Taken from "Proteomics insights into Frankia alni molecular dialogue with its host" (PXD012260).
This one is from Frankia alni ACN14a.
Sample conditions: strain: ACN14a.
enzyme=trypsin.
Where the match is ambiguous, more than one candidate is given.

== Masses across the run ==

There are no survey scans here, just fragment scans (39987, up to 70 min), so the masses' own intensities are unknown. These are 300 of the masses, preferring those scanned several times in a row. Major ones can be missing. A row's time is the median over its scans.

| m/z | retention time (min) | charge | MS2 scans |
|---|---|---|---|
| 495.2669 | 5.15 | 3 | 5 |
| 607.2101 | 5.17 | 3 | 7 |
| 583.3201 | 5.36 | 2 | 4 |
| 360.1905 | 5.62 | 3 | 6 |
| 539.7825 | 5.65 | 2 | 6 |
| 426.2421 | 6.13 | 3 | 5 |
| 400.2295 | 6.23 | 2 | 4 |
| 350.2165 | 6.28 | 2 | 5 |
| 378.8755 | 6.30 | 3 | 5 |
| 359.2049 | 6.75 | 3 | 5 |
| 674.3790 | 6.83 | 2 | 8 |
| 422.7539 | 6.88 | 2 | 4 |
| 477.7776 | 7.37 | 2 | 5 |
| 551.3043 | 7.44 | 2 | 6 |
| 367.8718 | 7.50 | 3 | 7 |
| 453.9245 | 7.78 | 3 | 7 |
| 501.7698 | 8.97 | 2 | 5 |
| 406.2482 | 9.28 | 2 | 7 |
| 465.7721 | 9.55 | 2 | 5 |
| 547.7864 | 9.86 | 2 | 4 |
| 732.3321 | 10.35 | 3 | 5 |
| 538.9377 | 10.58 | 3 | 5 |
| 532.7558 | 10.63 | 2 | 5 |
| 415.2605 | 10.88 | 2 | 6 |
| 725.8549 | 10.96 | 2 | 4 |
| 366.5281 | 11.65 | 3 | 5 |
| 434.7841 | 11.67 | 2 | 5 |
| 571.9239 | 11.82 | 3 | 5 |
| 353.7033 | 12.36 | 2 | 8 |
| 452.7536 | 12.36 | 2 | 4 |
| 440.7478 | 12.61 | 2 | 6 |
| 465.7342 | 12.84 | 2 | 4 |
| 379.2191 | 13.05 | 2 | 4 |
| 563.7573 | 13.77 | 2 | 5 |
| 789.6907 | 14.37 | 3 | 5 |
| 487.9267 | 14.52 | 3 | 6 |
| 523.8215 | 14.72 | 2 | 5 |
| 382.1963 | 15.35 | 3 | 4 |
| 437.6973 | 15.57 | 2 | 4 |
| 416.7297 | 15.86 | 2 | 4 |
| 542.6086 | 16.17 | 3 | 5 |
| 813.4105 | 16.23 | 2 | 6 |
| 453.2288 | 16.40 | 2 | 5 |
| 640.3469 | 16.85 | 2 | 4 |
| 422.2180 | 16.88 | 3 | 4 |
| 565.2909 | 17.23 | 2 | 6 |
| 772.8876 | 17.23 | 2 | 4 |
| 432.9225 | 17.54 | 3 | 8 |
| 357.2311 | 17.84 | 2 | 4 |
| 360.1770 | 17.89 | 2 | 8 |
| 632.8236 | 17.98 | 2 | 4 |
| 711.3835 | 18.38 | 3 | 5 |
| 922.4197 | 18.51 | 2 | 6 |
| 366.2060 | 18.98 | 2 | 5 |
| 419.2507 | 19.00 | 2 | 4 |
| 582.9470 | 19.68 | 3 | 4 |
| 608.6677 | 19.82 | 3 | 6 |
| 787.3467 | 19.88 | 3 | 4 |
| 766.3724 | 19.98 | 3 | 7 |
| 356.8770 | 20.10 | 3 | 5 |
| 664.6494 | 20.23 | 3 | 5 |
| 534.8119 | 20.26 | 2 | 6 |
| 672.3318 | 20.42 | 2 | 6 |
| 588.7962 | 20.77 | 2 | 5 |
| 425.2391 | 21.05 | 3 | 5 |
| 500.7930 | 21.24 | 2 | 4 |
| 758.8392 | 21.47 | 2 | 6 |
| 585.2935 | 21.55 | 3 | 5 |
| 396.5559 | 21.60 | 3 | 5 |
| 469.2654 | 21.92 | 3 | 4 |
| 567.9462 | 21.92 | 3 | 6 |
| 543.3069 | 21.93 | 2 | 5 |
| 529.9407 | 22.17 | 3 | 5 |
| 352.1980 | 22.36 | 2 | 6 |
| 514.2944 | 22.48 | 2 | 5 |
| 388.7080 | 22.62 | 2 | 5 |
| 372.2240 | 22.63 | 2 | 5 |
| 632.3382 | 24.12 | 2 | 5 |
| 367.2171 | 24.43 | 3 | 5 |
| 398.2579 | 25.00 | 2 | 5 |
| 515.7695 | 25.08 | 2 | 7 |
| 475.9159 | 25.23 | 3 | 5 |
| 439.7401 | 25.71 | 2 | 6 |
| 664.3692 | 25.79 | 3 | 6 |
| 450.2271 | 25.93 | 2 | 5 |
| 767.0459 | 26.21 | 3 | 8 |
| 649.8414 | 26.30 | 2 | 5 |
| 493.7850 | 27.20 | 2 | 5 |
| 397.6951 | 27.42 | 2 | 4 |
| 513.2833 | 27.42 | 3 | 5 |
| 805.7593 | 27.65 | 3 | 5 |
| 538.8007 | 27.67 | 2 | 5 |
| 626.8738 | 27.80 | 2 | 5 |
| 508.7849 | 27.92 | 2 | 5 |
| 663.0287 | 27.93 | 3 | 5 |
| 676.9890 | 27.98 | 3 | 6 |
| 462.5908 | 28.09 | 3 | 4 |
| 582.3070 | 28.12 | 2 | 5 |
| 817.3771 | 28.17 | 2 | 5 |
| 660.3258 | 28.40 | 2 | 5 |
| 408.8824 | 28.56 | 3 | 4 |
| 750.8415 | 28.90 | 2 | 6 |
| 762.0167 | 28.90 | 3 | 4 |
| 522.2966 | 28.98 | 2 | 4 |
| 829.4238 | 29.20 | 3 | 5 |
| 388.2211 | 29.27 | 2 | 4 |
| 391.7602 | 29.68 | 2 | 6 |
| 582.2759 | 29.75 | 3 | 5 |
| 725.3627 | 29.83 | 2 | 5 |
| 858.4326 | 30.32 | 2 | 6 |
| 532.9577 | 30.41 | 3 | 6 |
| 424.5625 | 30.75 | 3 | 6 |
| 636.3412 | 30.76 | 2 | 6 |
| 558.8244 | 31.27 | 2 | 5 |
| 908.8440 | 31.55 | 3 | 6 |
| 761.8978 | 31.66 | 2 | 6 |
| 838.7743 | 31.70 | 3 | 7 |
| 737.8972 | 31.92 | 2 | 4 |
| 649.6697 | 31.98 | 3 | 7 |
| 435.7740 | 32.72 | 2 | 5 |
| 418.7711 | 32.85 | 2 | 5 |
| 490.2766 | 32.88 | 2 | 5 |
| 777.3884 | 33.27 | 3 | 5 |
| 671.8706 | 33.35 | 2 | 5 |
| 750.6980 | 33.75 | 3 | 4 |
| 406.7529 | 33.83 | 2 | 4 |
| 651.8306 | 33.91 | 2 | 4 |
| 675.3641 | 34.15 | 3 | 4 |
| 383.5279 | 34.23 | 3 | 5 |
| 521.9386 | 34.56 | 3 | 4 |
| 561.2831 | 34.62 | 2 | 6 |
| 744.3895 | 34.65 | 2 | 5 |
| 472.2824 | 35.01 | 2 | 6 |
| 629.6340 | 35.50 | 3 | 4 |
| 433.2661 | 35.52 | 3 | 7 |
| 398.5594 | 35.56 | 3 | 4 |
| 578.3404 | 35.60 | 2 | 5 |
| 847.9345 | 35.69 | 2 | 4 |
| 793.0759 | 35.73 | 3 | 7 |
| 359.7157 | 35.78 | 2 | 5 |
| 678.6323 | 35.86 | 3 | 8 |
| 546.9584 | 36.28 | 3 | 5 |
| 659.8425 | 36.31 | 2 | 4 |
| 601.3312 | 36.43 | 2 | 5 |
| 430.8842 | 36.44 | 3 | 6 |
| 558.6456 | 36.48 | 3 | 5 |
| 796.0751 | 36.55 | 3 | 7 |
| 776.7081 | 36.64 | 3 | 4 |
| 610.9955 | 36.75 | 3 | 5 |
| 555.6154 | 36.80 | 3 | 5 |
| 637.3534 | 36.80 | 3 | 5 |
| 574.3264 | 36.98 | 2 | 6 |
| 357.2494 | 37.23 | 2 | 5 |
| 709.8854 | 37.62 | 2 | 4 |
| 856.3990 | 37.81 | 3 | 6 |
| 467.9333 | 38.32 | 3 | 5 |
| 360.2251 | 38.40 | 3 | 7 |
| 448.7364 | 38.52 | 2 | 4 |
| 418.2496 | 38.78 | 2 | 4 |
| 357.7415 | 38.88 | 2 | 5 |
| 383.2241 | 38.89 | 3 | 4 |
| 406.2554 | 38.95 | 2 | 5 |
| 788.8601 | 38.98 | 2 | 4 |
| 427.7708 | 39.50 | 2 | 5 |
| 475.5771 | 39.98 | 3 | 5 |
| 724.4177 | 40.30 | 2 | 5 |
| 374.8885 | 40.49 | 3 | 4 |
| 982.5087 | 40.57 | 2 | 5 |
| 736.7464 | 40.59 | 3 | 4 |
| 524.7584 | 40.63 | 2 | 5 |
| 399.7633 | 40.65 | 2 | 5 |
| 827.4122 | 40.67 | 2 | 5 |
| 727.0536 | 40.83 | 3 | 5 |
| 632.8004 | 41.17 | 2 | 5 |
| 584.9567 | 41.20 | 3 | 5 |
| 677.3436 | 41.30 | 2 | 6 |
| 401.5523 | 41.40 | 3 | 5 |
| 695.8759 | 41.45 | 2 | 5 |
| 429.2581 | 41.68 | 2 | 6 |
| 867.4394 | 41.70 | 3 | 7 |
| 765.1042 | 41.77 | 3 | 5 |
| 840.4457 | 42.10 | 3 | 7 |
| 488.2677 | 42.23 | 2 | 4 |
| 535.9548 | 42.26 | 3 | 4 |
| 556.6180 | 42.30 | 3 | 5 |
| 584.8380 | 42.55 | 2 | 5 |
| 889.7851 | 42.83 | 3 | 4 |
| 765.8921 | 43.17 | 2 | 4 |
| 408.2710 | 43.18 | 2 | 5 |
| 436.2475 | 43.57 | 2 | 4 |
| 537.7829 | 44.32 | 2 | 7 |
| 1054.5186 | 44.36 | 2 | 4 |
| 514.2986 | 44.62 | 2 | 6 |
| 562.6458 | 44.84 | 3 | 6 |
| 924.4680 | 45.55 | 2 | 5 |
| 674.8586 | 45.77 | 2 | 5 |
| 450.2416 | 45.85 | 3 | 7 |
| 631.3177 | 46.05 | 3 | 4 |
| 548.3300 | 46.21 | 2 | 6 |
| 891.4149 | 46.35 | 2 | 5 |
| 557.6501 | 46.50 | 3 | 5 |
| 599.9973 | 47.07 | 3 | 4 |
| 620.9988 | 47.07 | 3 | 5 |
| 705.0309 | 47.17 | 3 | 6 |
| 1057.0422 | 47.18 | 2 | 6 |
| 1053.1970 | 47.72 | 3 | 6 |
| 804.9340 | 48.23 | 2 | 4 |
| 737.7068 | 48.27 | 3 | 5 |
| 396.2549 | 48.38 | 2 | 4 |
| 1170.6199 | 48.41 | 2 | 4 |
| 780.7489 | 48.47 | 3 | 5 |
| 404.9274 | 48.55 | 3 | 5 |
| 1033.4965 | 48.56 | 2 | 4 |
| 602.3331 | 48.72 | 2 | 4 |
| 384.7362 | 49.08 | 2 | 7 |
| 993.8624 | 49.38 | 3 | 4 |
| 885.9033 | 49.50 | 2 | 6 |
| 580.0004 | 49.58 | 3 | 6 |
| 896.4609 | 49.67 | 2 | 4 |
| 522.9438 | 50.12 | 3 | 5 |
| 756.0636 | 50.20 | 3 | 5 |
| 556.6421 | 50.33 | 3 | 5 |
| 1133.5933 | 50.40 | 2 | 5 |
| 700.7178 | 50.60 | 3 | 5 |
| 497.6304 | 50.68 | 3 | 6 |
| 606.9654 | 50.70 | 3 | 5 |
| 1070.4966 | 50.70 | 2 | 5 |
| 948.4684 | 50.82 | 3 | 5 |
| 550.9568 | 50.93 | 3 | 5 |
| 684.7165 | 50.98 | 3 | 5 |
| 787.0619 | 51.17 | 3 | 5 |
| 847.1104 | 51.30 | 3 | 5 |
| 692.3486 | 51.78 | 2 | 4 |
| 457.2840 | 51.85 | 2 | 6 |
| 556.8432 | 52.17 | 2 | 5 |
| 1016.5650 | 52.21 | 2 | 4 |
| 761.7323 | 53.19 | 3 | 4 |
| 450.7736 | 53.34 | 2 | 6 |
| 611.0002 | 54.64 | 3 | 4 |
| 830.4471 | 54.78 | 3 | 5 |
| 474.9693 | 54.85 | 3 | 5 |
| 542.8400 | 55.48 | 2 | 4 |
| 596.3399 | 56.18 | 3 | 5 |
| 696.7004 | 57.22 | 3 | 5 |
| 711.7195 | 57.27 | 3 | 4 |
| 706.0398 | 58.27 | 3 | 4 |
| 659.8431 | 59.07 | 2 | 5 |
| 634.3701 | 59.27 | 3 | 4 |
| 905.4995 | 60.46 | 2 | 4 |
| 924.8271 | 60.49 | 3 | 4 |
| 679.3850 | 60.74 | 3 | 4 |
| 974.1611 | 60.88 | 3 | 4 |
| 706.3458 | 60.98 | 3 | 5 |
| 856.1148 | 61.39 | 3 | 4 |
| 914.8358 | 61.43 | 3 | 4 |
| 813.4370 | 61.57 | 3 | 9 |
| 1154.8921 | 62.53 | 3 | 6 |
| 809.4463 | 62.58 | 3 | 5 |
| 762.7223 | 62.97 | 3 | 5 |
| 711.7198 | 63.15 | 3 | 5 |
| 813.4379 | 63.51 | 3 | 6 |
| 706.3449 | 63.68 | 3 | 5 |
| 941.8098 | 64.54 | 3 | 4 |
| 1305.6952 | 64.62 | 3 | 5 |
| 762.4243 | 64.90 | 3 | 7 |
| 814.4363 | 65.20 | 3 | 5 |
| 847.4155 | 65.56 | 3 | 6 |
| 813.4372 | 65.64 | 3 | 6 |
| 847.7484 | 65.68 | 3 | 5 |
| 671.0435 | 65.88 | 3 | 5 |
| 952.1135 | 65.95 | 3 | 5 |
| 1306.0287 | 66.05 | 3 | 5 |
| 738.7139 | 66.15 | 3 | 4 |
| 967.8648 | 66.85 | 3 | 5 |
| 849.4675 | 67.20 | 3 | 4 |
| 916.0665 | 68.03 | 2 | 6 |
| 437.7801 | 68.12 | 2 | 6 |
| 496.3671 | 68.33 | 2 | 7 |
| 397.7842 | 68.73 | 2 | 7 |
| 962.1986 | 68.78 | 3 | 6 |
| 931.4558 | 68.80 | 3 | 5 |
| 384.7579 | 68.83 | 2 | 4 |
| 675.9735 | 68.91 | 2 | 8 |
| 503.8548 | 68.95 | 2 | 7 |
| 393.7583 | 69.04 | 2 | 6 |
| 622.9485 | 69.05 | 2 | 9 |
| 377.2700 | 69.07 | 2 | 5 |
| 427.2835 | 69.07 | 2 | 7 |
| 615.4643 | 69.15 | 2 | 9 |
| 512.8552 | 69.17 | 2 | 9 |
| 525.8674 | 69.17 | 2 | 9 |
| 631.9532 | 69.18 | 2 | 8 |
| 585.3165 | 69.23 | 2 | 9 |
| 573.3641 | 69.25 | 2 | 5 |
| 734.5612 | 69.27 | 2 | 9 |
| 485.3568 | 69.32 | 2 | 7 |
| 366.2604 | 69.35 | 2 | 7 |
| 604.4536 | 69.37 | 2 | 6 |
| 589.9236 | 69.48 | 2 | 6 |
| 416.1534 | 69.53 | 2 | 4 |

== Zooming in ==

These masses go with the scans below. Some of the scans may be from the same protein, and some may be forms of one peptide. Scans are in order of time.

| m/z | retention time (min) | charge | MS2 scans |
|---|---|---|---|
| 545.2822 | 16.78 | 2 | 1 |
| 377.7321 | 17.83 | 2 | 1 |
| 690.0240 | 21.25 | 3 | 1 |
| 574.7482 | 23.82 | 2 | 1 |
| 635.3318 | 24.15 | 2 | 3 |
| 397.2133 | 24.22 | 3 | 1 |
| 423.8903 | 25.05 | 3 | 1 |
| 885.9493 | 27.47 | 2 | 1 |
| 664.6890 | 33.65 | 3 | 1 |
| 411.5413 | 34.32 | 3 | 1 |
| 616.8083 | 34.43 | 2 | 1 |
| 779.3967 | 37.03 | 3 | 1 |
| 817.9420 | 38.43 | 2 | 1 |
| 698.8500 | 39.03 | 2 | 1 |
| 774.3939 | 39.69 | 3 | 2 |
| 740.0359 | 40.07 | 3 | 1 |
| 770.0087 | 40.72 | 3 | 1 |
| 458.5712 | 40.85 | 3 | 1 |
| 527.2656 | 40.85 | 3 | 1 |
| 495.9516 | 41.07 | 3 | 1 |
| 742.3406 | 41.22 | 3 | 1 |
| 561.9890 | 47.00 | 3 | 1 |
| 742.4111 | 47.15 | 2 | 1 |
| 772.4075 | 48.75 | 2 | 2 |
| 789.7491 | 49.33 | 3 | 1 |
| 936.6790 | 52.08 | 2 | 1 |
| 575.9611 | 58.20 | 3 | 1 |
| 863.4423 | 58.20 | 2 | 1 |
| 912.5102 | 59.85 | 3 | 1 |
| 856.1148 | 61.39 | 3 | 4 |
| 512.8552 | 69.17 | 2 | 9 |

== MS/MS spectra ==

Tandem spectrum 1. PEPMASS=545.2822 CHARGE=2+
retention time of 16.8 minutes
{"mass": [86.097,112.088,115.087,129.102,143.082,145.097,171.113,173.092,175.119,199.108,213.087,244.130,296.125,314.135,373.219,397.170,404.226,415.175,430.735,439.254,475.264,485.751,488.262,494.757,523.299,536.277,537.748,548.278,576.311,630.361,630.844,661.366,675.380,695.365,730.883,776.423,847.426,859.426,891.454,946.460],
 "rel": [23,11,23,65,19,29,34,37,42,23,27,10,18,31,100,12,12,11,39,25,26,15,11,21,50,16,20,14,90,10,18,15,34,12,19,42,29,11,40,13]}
Peak assignments:
y1 175.119
y4 404.226
y5 475.264
y6 576.311
y7 675.380
y8 776.423
y9 891.454
y10^2+ 494.757
b2 199.108
b3 314.135
y10-H2O^2+ 485.751
b3-H2O 296.125
b4-H2O 397.170
a2 171.113
precursor-H2O^2+ 536.277
internal AA-CO 115.087
internal AA 143.082
internal TA-CO 145.097
internal TA 173.092
internal PD 213.087
internal TAA 244.130
immonium R-NH3 112.088
Ranked matches:
1) TPDTVTAASAR, probability 0.99
From: Glycosyltransferase (FRAAL1235, Q0RRC4)

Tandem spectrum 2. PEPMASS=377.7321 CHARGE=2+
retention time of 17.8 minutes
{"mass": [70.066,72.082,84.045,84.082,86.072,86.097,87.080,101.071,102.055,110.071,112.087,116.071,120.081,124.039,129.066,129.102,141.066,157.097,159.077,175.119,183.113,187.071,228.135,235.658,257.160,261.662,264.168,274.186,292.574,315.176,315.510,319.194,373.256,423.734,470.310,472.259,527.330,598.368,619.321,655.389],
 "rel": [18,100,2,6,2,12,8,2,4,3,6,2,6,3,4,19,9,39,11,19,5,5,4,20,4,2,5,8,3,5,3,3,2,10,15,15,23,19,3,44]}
Peak assignments:
y1 175.119
y2 274.186
y3 373.256
y4 470.310
y4^2+ 235.658
y5 527.330
y5^2+ 264.168
y6 598.368
y7 655.389
b2 157.097
b3 228.135
y2-NH3 257.160
a2 129.102
internal GA-CO 101.071
internal GA 129.066
immonium P 70.066
immonium V 72.082
immonium R-NH3 112.087
Ranked matches:
1) VGAGPVVR, probability 0.99
From: Imidazole glycerol phosphate synthase subunit HisH (hisH, Q0RFU9)

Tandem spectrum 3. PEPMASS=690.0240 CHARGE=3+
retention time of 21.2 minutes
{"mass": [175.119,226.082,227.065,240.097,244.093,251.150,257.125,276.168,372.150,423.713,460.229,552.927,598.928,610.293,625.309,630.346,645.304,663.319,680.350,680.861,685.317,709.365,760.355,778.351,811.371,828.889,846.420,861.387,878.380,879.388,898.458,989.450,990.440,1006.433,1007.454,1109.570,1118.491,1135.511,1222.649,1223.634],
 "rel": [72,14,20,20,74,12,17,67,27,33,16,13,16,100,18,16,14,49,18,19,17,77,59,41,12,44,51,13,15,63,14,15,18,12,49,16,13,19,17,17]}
Peak assignments:
y1 175.119
y5 610.293
y6 709.365
y7 846.420
y7^2+ 423.713
y14^2+ 760.355
y15^2+ 828.889
b11 1109.570
b12 1222.649
b13^2+ 680.350
internal LH 251.150
Ranked matches:
1) KAVLHGSGETEIHVGYTNR, probability 0.90
From: UvrABC system protein A (uvrA, Q0RGZ8)

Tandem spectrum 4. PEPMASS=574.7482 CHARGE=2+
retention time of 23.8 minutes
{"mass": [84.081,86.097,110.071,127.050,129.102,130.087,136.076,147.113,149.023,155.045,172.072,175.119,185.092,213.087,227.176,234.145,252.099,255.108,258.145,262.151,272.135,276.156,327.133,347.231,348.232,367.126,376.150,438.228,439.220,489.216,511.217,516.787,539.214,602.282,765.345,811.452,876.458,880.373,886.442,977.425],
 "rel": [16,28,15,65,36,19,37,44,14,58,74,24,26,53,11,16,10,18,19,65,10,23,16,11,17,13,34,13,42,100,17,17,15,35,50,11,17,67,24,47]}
Peak assignments:
y1 147.113
y2 276.156
y3 439.220
y4 602.282
y5 765.345
y6 880.373
y7 977.425
y7^2+ 489.216
b2 172.072
y1-H2O 129.102
y1-NH3 130.087
y2-H2O 258.145
b2-NH3 155.045
b3-NH3 252.099
b4-NH3 367.126
internal PD-CO 185.092
internal PD 213.087
internal YY 327.133
internal PDY 376.150
internal PDYY 539.214
immonium K-NH3 84.081
immonium Y 136.076
Ranked matches:
1) GNPDYYYEK, probability 0.99
From: Lipoprotein (FRAAL4507, Q0RH84)

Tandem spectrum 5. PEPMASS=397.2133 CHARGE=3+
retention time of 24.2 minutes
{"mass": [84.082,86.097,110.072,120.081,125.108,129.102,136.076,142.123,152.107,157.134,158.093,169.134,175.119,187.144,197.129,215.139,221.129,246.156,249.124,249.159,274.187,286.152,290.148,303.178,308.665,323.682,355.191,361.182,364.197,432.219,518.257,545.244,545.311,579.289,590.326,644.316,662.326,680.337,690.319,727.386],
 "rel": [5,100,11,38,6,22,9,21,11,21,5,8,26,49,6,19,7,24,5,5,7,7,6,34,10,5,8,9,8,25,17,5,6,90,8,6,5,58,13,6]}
Peak assignments: nothing assigned
Ranked matches: unidentified

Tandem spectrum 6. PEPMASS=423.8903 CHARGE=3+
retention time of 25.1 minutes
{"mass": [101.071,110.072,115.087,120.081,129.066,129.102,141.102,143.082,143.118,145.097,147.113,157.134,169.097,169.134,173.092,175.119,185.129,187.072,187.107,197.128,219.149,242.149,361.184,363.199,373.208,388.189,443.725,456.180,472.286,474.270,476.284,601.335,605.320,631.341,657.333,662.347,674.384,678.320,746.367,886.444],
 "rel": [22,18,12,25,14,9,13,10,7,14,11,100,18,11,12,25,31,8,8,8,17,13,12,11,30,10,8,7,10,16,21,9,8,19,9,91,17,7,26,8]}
Peak assignments:
y1 147.113
y3 373.208
y3^2+ 187.107
y5 657.333
y7 886.444
y7^2+ 443.725
b2 129.066
b3 242.149
y1-H2O 129.102
a2 101.071
immonium H 110.072
immonium F 120.081
Ranked matches:
1) GALAATQFHPEK, probability 0.99
From: Imidazole glycerol phosphate synthase subunit HisH (hisH, Q0RFU9)

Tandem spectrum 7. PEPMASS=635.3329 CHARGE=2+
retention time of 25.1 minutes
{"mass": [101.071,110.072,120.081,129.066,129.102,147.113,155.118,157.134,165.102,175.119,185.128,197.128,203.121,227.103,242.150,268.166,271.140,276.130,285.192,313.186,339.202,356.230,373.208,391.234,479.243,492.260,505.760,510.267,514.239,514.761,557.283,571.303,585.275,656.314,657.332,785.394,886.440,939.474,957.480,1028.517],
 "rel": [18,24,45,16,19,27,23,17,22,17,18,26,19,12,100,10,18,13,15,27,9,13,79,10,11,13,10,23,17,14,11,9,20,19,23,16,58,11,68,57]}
The same neutral mass as scan 6, in a different charge state and at about the same time. Recurring here: scan 6's b2, b3, y1, y3, y5 and y7.
Peak assignments:
y1 147.113
y3 373.208
y4 510.267
y5 657.332
y6 785.394
y7 886.440
y8 957.480
y8^2+ 479.243
y9 1028.517
y9^2+ 514.761
y10^2+ 571.303
b2 129.066
b3 242.150
b4 313.186
y1-H2O 129.102
y4-H2O 492.260
y8-H2O 939.474
y9-H2O^2+ 505.760
a2 101.071
a4 285.192
internal AL-CO 157.134
internal AL 185.128
internal PE 227.103
internal TQFH 514.239
immonium H 110.072
immonium F 120.081
Ranked matches:
1) GALAATQFHPEK, probability 0.99
From: Imidazole glycerol phosphate synthase subunit HisH (hisH, Q0RFU9)

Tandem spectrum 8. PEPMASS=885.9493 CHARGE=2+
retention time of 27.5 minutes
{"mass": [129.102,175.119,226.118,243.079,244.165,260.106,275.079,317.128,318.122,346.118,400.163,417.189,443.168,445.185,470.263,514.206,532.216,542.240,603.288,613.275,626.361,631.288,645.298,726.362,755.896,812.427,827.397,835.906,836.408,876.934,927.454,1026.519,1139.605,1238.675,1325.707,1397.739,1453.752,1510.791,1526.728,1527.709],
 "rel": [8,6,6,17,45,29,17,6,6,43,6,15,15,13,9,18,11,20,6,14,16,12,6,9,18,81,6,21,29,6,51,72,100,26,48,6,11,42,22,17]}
Peak assignments: nothing assigned
Ranked matches: no reliable match

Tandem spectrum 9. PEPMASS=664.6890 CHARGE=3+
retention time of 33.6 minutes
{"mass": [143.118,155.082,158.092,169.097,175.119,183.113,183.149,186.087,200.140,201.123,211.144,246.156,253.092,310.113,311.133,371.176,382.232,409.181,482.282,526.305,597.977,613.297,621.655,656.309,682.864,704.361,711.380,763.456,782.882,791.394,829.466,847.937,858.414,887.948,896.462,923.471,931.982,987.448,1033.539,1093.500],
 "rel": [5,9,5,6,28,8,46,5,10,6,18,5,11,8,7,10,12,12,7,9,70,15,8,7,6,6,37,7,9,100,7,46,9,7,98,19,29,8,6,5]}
Peak assignments: nothing assigned
Ranked matches: none found

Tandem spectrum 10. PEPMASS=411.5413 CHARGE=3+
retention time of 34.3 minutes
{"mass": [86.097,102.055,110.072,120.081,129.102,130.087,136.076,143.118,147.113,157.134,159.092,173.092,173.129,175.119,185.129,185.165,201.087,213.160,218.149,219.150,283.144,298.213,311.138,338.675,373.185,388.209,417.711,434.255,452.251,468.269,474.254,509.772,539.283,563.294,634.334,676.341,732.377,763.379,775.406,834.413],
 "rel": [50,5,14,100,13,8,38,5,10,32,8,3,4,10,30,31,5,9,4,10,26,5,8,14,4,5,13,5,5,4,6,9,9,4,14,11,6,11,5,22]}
Peak assignments:
y1 147.113
y2 218.149
y4 452.251
y5 539.283
y6 676.341
y6^2+ 338.675
y7 775.406
y7^2+ 388.209
b2 311.138
y1-H2O 129.102
y1-NH3 130.087
a2 283.144
immonium H 110.072
immonium F 120.081
immonium Y 136.076
Ranked matches:
1) FYFVHSYAAK, probability 0.99
From: Imidazole glycerol phosphate synthase subunit HisH (hisH, Q0RFU9)
Probably co-isolated: VLALAEAEKMR/3 at m/z 410.90, with y1 175.119, b2 213.160, y3 434.255, y4 563.294, y5 634.334, y6 763.379, y7 834.413

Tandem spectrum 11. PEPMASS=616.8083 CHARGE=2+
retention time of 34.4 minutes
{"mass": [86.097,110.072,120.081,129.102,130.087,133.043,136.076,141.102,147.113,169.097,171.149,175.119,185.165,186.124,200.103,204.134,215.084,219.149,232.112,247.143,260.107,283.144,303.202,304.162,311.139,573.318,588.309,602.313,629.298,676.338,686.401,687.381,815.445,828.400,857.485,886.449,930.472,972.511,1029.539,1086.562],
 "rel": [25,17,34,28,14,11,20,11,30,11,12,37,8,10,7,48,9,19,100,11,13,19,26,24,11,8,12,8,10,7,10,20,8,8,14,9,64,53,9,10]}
Peak assignments:
y1 175.119
y2 304.162
y5 588.309
y6 687.381
y8 857.485
y9 972.511
b2 260.107
a1 133.043
a2 232.112
immonium L/I 86.097
Ranked matches:
1) C[Carbamidomethyl]VDGIVANVER at M+1, probability 0.80
From: Fumarate hydratase class II (fumC, Q0RCP9), if the peptide is right
Probably co-isolated: MRATLLEDVGK/2 at m/z 616.84, with y1 147.113, y2 204.134, y3 303.202, b5 573.318, b6 686.401, b7 815.445, b8 930.472, b9 1029.539, b10 1086.562

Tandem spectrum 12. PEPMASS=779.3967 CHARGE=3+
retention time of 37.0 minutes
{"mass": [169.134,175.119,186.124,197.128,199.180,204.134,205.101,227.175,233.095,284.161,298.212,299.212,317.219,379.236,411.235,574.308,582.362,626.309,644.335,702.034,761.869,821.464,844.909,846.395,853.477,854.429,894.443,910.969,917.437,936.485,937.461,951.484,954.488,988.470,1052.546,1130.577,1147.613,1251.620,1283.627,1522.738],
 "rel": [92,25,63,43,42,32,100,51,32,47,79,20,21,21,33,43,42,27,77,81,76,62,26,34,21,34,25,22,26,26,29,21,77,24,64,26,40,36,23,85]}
Peak assignments:
y2 204.134
y3 317.219
y8 821.464
y8^2+ 411.235
y9 936.485
y12 1251.620
y12^2+ 626.309
y15 1522.738
y15^2+ 761.869
y17^2+ 854.429
y18^2+ 910.969
y19^2+ 954.488
y21^2+ 1052.546
y21^3+ 702.034
b2 233.095
y2-H2O 186.124
a2 205.101
internal PV-CO 169.134
internal PV 197.128
internal PVS 284.161
internal PVSLGK 582.362
Ranked matches:
1) TMPVSLGKPSSPSMDGPHNVLGK, probability 0.90
From: Lipoprotein (FRAAL4507, Q0RH84)

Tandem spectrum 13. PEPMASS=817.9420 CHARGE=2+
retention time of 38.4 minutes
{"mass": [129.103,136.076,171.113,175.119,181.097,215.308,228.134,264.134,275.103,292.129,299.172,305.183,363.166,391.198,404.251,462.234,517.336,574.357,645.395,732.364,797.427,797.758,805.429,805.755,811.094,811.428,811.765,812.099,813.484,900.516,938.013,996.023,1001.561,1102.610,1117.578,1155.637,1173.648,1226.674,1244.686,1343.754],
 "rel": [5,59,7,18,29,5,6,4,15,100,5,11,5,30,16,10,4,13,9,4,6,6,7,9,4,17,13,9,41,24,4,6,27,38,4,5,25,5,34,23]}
Peak assignments:
y3 305.183
y4 404.251
y5 517.336
y6 574.357
y7 645.395
y9 813.484
y10 900.516
y11 1001.561
y12 1102.610
y13 1173.648
y14 1244.686
y15 1343.754
b2 292.129
b3 391.198
b4 462.234
y1-H2O 129.103
y13-H2O 1155.637
y14-H2O 1226.674
b2-NH3 275.103
a2 264.134
internal VA 171.113
internal QV 228.134
internal QVA 299.172
immonium Y 136.076
Ranked matches:
1) YQVAATTSPAAGIVGTK, probability 0.99
From: Lipoprotein (FRAAL4507, Q0RH84)

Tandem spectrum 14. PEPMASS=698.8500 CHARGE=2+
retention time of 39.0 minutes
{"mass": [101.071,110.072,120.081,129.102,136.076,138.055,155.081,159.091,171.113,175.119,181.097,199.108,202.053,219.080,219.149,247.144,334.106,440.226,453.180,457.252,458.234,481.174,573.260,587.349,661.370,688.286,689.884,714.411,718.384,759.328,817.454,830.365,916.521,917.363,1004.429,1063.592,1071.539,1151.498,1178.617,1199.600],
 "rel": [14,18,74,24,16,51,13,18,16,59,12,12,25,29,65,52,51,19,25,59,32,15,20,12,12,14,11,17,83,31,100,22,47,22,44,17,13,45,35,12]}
Peak assignments:
y1 175.119
y7 718.384
y8 817.454
y9 916.521
y10 1063.592
y11 1178.617
b2 219.080
b3 334.106
b4 481.174
b2-CH4SO 155.081
a4 453.180
immonium Q 101.071
immonium F 120.081
Ranked matches:
1) AM[Oxidation]DFVVGSAQISR, probability 0.99
From: Lipoprotein (FRAAL4507, Q0RH84)
Probably co-isolated: VFFSSAADDAPDR/2 at m/z 699.32, with b2 247.144, y4 458.234, y5 573.260, y6 688.286, y7 759.328, y8 830.365, y10 1004.429, y11 1151.498

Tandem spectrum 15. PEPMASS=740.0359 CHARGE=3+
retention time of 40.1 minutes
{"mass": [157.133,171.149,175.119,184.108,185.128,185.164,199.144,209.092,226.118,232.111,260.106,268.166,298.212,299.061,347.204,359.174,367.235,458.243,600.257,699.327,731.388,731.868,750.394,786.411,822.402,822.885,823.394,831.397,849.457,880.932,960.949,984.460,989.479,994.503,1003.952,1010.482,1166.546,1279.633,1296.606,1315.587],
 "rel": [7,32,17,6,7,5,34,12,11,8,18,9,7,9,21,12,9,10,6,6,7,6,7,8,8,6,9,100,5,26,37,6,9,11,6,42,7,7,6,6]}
Peak assignments:
y1 175.119
y3 347.204
y7 786.411
y14^2+ 831.397
y15^2+ 880.932
y16^2+ 960.949
y17^2+ 1010.482
b2 199.144
b3 298.212
b4 458.243
y14-NH3^2+ 822.885
a2 171.149
internal VC[Carbamidomethyl]-CO 232.111
internal VC[Carbamidomethyl] 260.106
internal VVC[Carbamidomethyl] 359.174
y14-NH3^2+ 13C 823.394
Ranked matches:
1) VVVC[Carbamidomethyl]VPTYNERDNLPDTAR, probability 0.90
From: Glycosyl transferase (Partial) (FRAAL3770, Q0RJ99)

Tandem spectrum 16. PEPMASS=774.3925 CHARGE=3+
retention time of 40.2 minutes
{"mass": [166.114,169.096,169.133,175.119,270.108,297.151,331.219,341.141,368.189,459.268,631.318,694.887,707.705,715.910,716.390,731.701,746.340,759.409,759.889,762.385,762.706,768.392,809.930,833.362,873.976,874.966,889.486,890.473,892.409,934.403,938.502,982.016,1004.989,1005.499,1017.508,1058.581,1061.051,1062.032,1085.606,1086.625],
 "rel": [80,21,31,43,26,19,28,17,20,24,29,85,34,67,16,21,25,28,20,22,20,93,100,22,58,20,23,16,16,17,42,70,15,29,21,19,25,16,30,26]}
Peak assignments:
y1 175.119
y2 331.219
y2^2+ 166.114
y13^2+ 694.887
y14^2+ 759.409
y15^2+ 809.930
y16^2+ 873.976
y17^2+ 938.502
y18^2+ 982.016
y20^2+ 1061.051
y20^3+ 707.705
b3-H2O 270.108
precursor-H2O^3+ 768.392
Ranked matches:
1) EASASEKTEPGVLLGTFSADRR, probability 0.90
From: Lipoprotein (FRAAL4507, Q0RH84)

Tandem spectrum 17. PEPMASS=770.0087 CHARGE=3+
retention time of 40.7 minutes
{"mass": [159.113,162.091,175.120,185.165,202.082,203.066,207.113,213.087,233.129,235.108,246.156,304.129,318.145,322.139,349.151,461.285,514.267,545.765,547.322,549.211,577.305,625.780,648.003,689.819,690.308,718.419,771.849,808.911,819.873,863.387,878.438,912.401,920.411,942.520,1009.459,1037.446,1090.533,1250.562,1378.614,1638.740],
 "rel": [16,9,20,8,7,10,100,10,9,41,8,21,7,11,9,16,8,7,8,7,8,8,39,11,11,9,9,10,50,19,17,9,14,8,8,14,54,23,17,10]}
Peak assignments:
y4 461.285
y7 718.419
y8 878.438
y10 1090.533
y10^2+ 545.765
y11 1250.562
y11^2+ 625.780
y13 1378.614
y13^2+ 689.819
y15 1638.740
y15^2+ 819.873
y16^2+ 863.387
y17^2+ 920.411
y19^2+ 1037.446
b2 235.108
b3 322.139
b3-H2O 304.129
b8-H2O 912.401
a2 207.113
internal NS 202.082
internal PD 213.087
internal PYG 318.145
internal SFN 349.151
internal PYGAC[Carbamidomethyl] 549.211
Ranked matches:
1) SFSFNSPYGAC[Carbamidomethyl]PDC[Carbamidomethyl]SGIGTRK, probability 0.99
From: UvrABC system protein A (uvrA, Q0RGZ8)

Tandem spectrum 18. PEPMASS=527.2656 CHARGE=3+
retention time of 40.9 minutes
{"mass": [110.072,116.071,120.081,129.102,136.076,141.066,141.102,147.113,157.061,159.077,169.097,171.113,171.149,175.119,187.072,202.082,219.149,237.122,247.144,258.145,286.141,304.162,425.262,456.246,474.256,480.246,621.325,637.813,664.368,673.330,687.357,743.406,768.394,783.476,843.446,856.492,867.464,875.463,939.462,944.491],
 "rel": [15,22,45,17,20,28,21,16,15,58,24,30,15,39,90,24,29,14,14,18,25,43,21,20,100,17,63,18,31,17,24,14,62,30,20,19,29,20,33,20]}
Peak assignments:
y1 175.119
y3 425.262
y5 687.357
y7 843.446
y8 944.491
b2 202.082
immonium H 110.072
immonium F 120.081
immonium Y 136.076
Ranked matches:
1) SNPATYTGVFDHIR at M+2, probability 0.90
From: UvrABC system protein A (uvrA, Q0RGZ8)

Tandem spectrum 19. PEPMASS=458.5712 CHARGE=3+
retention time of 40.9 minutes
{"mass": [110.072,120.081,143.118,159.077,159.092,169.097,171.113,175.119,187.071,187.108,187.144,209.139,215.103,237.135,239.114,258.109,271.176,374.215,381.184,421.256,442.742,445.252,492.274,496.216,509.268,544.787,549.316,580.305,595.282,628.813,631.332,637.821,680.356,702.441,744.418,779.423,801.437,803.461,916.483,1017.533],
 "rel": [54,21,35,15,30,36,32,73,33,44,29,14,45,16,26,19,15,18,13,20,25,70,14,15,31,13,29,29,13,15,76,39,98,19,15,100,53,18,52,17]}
Peak assignments:
y1 175.119
y3 421.256
y4 549.316
y5 680.356
y6 779.423
y7 916.483
y8 1017.533
y8^2+ 509.268
y9^2+ 544.787
y10^2+ 580.305
y11^2+ 637.821
b2 215.103
b6 595.282
y11-H2O^2+ 628.813
a2 187.108
internal DA-CO 159.077
internal DA 187.071
internal HV-CO 209.139
internal HV 237.135
internal TH 239.114
internal DAA 258.109
immonium H 110.072
immonium F 120.081
Ranked matches:
1) VDAATHVMQVFR, probability 0.99
From: Lipoprotein (FRAAL4507, Q0RH84)
Probably co-isolated: IGLWAAQR/2 at m/z 457.76, with b2 171.113, y3 374.215, y4 445.252, y5 631.332, y6 744.418, y7 801.437

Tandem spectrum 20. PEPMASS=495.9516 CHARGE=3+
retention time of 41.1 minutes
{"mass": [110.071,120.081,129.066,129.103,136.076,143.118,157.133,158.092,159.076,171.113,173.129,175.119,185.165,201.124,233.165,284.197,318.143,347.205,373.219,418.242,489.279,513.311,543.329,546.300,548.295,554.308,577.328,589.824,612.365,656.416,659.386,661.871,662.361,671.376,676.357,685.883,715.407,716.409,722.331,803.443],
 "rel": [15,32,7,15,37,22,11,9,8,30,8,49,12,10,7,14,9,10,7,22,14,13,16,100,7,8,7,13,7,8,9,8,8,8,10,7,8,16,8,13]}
Peak assignments: nothing assigned
Ranked matches: not identified

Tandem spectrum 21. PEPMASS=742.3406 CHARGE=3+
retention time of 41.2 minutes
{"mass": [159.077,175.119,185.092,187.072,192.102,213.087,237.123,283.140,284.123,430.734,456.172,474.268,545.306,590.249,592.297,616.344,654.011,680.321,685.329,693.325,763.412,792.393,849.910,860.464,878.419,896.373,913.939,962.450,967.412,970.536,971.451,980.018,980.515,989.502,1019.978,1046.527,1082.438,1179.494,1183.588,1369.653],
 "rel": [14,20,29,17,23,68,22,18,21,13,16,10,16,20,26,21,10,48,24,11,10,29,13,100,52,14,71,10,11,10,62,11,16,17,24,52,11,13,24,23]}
Peak assignments:
y1 175.119
y4 474.268
y5 545.306
y6 616.344
y7 763.412
y8 860.464
y8^2+ 430.734
y9 989.502
y10 1046.527
y11 1183.588
y11^2+ 592.297
y13 1369.653
y13^2+ 685.329
y15^2+ 792.393
y16^2+ 849.910
y17^2+ 878.419
y18^2+ 913.939
y19^2+ 971.451
y20^2+ 1019.978
y20^3+ 680.321
b2 187.072
b3 284.123
b12 1179.494
b12^2+ 590.249
y19-H2O^2+ 962.450
a2 159.077
internal DP-CO 185.092
internal DP 213.087
internal PDAGD 456.172
Ranked matches:
1) ADPDAGDTIGEHGEPFAAAVER, probability 0.99
From: Imidazole glycerol phosphate synthase subunit HisH (hisH, Q0RFU9)

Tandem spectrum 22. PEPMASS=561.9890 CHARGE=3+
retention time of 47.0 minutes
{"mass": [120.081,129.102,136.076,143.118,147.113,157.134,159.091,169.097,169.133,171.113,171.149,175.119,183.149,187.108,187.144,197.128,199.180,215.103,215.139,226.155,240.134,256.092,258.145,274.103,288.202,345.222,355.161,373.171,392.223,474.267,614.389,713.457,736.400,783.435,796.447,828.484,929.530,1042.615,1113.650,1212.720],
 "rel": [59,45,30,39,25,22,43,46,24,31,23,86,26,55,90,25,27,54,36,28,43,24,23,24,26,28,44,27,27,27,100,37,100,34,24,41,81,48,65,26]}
Peak assignments:
y1 147.113
y5 614.389
y6 713.457
y7 828.484
y8 929.530
y9 1042.615
y10 1113.650
y11 1212.720
b2 215.103
b4 373.171
y1-H2O 129.102
y2-H2O 258.145
b4-H2O 355.161
a2 187.108
internal DGT-H2O 256.092
internal DGT 274.103
Ranked matches:
1) VDGTVVALTDVPKLEK, probability 0.99
From: UvrABC system protein A (uvrA, Q0RGZ8)

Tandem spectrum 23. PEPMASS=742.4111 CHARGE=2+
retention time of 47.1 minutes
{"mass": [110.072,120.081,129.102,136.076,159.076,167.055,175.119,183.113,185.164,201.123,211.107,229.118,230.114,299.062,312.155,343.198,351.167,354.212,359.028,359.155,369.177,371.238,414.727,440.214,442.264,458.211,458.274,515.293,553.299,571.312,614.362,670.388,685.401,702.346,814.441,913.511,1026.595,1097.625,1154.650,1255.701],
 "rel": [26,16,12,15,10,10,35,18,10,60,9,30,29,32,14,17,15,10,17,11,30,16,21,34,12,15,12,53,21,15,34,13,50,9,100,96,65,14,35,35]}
Peak assignments:
y1 175.119
y3 371.238
y4 458.274
y5 515.293
y6 614.362
y7 685.401
y7^2+ 343.198
y8 814.441
y9 913.511
y10 1026.595
y11 1097.625
y12 1154.650
y13 1255.701
b2 229.118
b6 571.312
y3-NH3 354.212
b2-H2O 211.107
b3-H2O 312.155
b4-H2O 369.177
b5-H2O 440.214
b6-H2O 553.299
a2 201.123
internal TG 159.076
internal TGA 230.114
Ranked matches:
1) EVTGALVEAVGSPVR, probability 0.99
From: Glycosyltransferase (FRAAL1235, Q0RRC4)

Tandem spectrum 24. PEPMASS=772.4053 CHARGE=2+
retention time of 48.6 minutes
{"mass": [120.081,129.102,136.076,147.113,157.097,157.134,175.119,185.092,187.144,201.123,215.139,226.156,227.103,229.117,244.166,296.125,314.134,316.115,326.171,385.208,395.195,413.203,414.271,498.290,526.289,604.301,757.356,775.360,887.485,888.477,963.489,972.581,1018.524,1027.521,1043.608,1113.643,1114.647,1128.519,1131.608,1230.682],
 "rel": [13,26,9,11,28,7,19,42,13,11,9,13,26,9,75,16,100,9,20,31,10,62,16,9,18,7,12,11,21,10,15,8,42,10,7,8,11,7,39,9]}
Peak assignments:
y1 147.113
y2 244.166
y4 414.271
y9 887.485
y10 1018.524
y11 1131.608
y12 1230.682
b2 185.092
b3 314.134
b4 413.203
b5 526.289
y1-H2O 129.102
y2-H2O 226.156
b3-H2O 296.125
b4-H2O 395.195
a2 157.097
a4 385.208
a5 498.290
internal TV 201.123
internal PE 227.103
internal EV 229.117
internal PEV 326.171
Ranked matches:
1) SPEVIMDSATVGIPK, probability 0.99
From: Lipoprotein (FRAAL4507, Q0RH84)

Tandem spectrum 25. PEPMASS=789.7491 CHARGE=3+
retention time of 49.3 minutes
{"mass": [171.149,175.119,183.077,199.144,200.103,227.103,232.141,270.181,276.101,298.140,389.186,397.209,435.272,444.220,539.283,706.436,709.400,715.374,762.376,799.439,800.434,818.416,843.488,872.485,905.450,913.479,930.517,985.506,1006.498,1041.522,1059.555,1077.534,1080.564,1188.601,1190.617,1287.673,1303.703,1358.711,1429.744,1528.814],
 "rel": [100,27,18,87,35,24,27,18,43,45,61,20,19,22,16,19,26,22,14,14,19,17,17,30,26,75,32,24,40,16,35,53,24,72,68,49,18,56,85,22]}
Peak assignments:
y1 175.119
y3 435.272
y7 843.488
y8 930.517
y9 1059.555
y10 1188.601
y11 1287.673
y12 1358.711
y13 1429.744
y13^2+ 715.374
y14 1528.814
y15^2+ 800.434
y17^2+ 913.479
y19^2+ 985.506
b2 199.144
b3 270.181
b12 1080.564
a2 171.149
internal AQ 200.103
internal PE 227.103
internal PEA 298.140
internal PEAV 397.209
internal PEAVAA 539.283
Ranked matches:
1) VVAQGSPEAVAAVEESHTAVFLR, probability 0.99
From: UvrABC system protein A (uvrA, Q0RGZ8)

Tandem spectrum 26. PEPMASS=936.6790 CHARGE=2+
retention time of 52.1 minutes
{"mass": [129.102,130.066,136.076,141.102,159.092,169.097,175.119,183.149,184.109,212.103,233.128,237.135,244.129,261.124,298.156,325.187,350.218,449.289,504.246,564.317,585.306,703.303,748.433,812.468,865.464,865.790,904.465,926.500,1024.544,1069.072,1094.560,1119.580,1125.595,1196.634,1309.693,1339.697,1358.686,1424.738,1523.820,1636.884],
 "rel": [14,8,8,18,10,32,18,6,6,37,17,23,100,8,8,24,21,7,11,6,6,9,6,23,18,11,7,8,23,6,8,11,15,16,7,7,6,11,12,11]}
Peak assignments: nothing assigned
Ranked matches: unidentified

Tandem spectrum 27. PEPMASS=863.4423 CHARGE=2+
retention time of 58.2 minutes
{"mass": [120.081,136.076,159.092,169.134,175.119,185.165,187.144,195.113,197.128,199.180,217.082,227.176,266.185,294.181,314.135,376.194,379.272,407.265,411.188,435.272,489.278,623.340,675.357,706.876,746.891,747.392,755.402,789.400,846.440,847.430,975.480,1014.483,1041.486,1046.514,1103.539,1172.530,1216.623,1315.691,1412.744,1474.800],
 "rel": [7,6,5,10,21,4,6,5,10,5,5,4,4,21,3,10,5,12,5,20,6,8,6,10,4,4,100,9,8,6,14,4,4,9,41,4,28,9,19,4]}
Peak assignments:
y1 175.119
y3 376.194
y4 489.278
y5 675.357
y6 789.400
y7 975.480
y8 1046.514
y9 1103.539
y10 1216.623
y11 1315.691
y12 1412.744
y12^2+ 706.876
y13^2+ 755.402
b2 217.082
b3 314.135
b4 411.188
b6 623.340
y13-NH3^2+ 746.891
internal PV-CO 169.134
internal PP 195.113
internal PV 197.128
internal PPV 294.181
internal PPVL 407.265
immonium W 159.092
y13-NH3^2+ 13C 747.392
Ranked matches:
1) TDPPVLGAWNWISNR, probability 0.99
From: Lipoprotein (FRAAL4507, Q0RH84)

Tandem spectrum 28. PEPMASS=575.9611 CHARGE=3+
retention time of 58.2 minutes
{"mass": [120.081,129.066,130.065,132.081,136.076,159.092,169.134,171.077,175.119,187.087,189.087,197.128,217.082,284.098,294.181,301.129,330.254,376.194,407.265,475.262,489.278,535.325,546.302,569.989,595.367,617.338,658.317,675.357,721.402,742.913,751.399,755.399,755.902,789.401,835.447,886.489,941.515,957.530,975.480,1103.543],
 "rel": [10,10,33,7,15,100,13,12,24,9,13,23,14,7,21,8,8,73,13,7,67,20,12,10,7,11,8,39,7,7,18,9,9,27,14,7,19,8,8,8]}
The same neutral mass as scan 27, in a different charge state and at about the same time. The peaks in common include scan 27's y1, y3, y4, y5, y6, y7, y9 and y13^2+.
Peak assignments:
y1 175.119
y3 376.194
y4 489.278
y5 675.357
y6 789.401
y7 975.480
y9 1103.543
y13^2+ 755.399
b2 217.082
b8 751.399
a2 189.087
internal GA 129.066
internal PV-CO 169.134
internal PV 197.128
internal PPV 294.181
internal WN 301.129
internal PPVL 407.265
internal PPVLGA 535.325
immonium W 159.092
y13^2+ 13C 755.902
Ranked matches:
1) TDPPVLGAWNWISNR, probability 0.99
From: Lipoprotein (FRAAL4507, Q0RH84)

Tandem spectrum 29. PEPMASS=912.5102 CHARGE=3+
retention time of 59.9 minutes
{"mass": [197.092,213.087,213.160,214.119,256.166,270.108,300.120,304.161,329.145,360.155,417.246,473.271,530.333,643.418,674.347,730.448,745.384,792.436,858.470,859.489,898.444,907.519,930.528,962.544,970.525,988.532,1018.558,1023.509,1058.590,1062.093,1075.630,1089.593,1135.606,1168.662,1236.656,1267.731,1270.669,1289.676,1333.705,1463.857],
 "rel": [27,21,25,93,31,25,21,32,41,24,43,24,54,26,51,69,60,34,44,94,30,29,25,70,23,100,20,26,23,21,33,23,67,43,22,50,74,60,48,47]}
Peak assignments:
y8 907.519
y7-H2O 792.436
y9-H2O 1018.558
Ranked matches:
1) LATQIGSGLVGVLYVLDEPSIGLHQR, probability 0.45
From: UvrABC system protein A (uvrA, Q0RGZ8), if the peptide is right
Probably co-isolated: LLESLLERVDVPVPDSLLAGEIEAR/3 at m/z 911.84, with y6 674.347, y7 745.384, y8 858.470, y10 1058.590, b10 1168.662, b11 1267.731, y12 1270.669

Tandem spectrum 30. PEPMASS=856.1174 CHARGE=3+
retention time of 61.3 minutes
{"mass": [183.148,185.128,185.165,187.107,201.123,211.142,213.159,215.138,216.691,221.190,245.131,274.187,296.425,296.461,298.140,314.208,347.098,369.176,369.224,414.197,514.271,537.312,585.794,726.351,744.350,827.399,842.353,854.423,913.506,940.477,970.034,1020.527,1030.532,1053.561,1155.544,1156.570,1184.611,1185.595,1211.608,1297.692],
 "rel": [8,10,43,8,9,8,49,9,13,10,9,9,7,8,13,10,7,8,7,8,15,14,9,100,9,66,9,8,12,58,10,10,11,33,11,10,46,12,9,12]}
Peak assignments: nothing assigned
Ranked matches: no confident match
A peptide near this m/z would explain some peaks: VLTPAEASAEADIIMLLTPDTTHR/3 at m/z 855.78, with b2 213.159, b3 314.208, y4 514.271, y6 726.351, y7 827.399, y10 1184.611, y11 1297.692

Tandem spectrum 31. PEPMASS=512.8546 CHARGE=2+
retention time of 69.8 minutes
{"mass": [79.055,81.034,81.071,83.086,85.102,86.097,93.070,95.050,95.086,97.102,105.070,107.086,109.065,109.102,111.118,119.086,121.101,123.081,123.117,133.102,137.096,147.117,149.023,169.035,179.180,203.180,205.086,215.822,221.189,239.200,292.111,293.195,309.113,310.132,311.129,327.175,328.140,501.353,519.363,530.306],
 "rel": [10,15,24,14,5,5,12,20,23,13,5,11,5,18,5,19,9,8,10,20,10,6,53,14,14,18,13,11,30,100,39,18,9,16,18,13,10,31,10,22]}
Peak assignments: nothing assigned
Ranked matches: none found

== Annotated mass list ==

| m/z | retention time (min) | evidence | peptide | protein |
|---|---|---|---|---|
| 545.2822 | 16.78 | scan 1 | TPDTVTAASAR | Glycosyltransferase (Q0RRC4) |
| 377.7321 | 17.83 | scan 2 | VGAGPVVR | hisH |
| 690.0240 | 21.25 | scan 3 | KAVLHGSGETEIHVGYTNR | uvrA |
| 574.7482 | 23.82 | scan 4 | GNPDYYYEK | Lipoprotein (Q0RH84) |
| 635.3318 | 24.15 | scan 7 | GALAATQFHPEK | hisH |
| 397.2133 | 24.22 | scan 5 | unlabelled | - |
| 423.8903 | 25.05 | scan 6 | GALAATQFHPEK | hisH |
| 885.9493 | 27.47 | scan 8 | unlabelled | - |
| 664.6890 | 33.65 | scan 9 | unlabelled | - |
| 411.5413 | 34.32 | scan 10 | FYFVHSYAAK | hisH |
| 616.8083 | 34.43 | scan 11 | C[Carbamidomethyl]VDGIVANVER at M+1 (uncertain) | fumC, if the peptide is right |
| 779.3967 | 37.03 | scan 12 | TMPVSLGKPSSPSMDGPHNVLGK | Lipoprotein (Q0RH84) |
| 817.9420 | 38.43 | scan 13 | YQVAATTSPAAGIVGTK | Lipoprotein (Q0RH84) |
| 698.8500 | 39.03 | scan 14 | AM[Oxidation]DFVVGSAQISR | Lipoprotein (Q0RH84) |
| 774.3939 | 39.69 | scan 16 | EASASEKTEPGVLLGTFSADRR | Lipoprotein (Q0RH84) |
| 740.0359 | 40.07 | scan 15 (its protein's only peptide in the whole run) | VVVC[Carbamidomethyl]VPTYNERDNLPDTAR | Glycosyl transferase (Partial) (Q0RJ99) (rests on one peptide) |
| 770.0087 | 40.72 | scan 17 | SFSFNSPYGAC[Carbamidomethyl]PDC[Carbamidomethyl]SGIGTRK | uvrA |
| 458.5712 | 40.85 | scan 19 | VDAATHVMQVFR | Lipoprotein (Q0RH84) |
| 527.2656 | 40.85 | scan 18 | SNPATYTGVFDHIR at M+2 | uvrA |
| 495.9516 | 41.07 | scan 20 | unlabelled | - |
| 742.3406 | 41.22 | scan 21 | ADPDAGDTIGEHGEPFAAAVER | hisH |
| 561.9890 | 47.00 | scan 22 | VDGTVVALTDVPKLEK | uvrA |
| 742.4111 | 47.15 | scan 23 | EVTGALVEAVGSPVR | Glycosyltransferase (Q0RRC4) |
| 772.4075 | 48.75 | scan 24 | SPEVIMDSATVGIPK | Lipoprotein (Q0RH84) |
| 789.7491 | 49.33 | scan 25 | VVAQGSPEAVAAVEESHTAVFLR | uvrA |
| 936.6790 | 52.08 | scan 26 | unlabelled | - |
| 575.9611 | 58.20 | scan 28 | TDPPVLGAWNWISNR | Lipoprotein (Q0RH84) |
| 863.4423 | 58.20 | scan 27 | TDPPVLGAWNWISNR | Lipoprotein (Q0RH84) |
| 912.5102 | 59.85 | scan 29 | LATQIGSGLVGVLYVLDEPSIGLHQR (only a guess) | uvrA, if the peptide is right |
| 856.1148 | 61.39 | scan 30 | unlabelled | - |
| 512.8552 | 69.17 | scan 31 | unlabelled | - |

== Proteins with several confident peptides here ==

- Scans 1 and 23: 2 peptides of Glycosyltransferase (FRAAL1235, Q0RRC4). These scans cover residues 116-126 and 303-317 of its 375 residues.
- Scans 2, 6, 7, 10 and 21: 4 peptides of Imidazole glycerol phosphate synthase subunit HisH (hisH, Q0RFU9). These scans cover residues 68-75 and 149-192 of its 209 residues.
- Scans 3, 17, 18, 22 and 25: 5 peptides of UvrABC system protein A (uvrA, Q0RGZ8). These scans cover residues 174-189, 265-285, 345-363, 698-711 and 914-936 of its 970 residues. Scan 29 may belong here too.
- Scans 4, 12, 13, 14, 16, 19, 24, 27 and 28: 8 peptides of Lipoprotein (FRAAL4507, Q0RH84). These scans cover residues 34-55, 69-85, 140-154, 192-216 and 223-269 of its 387 residues.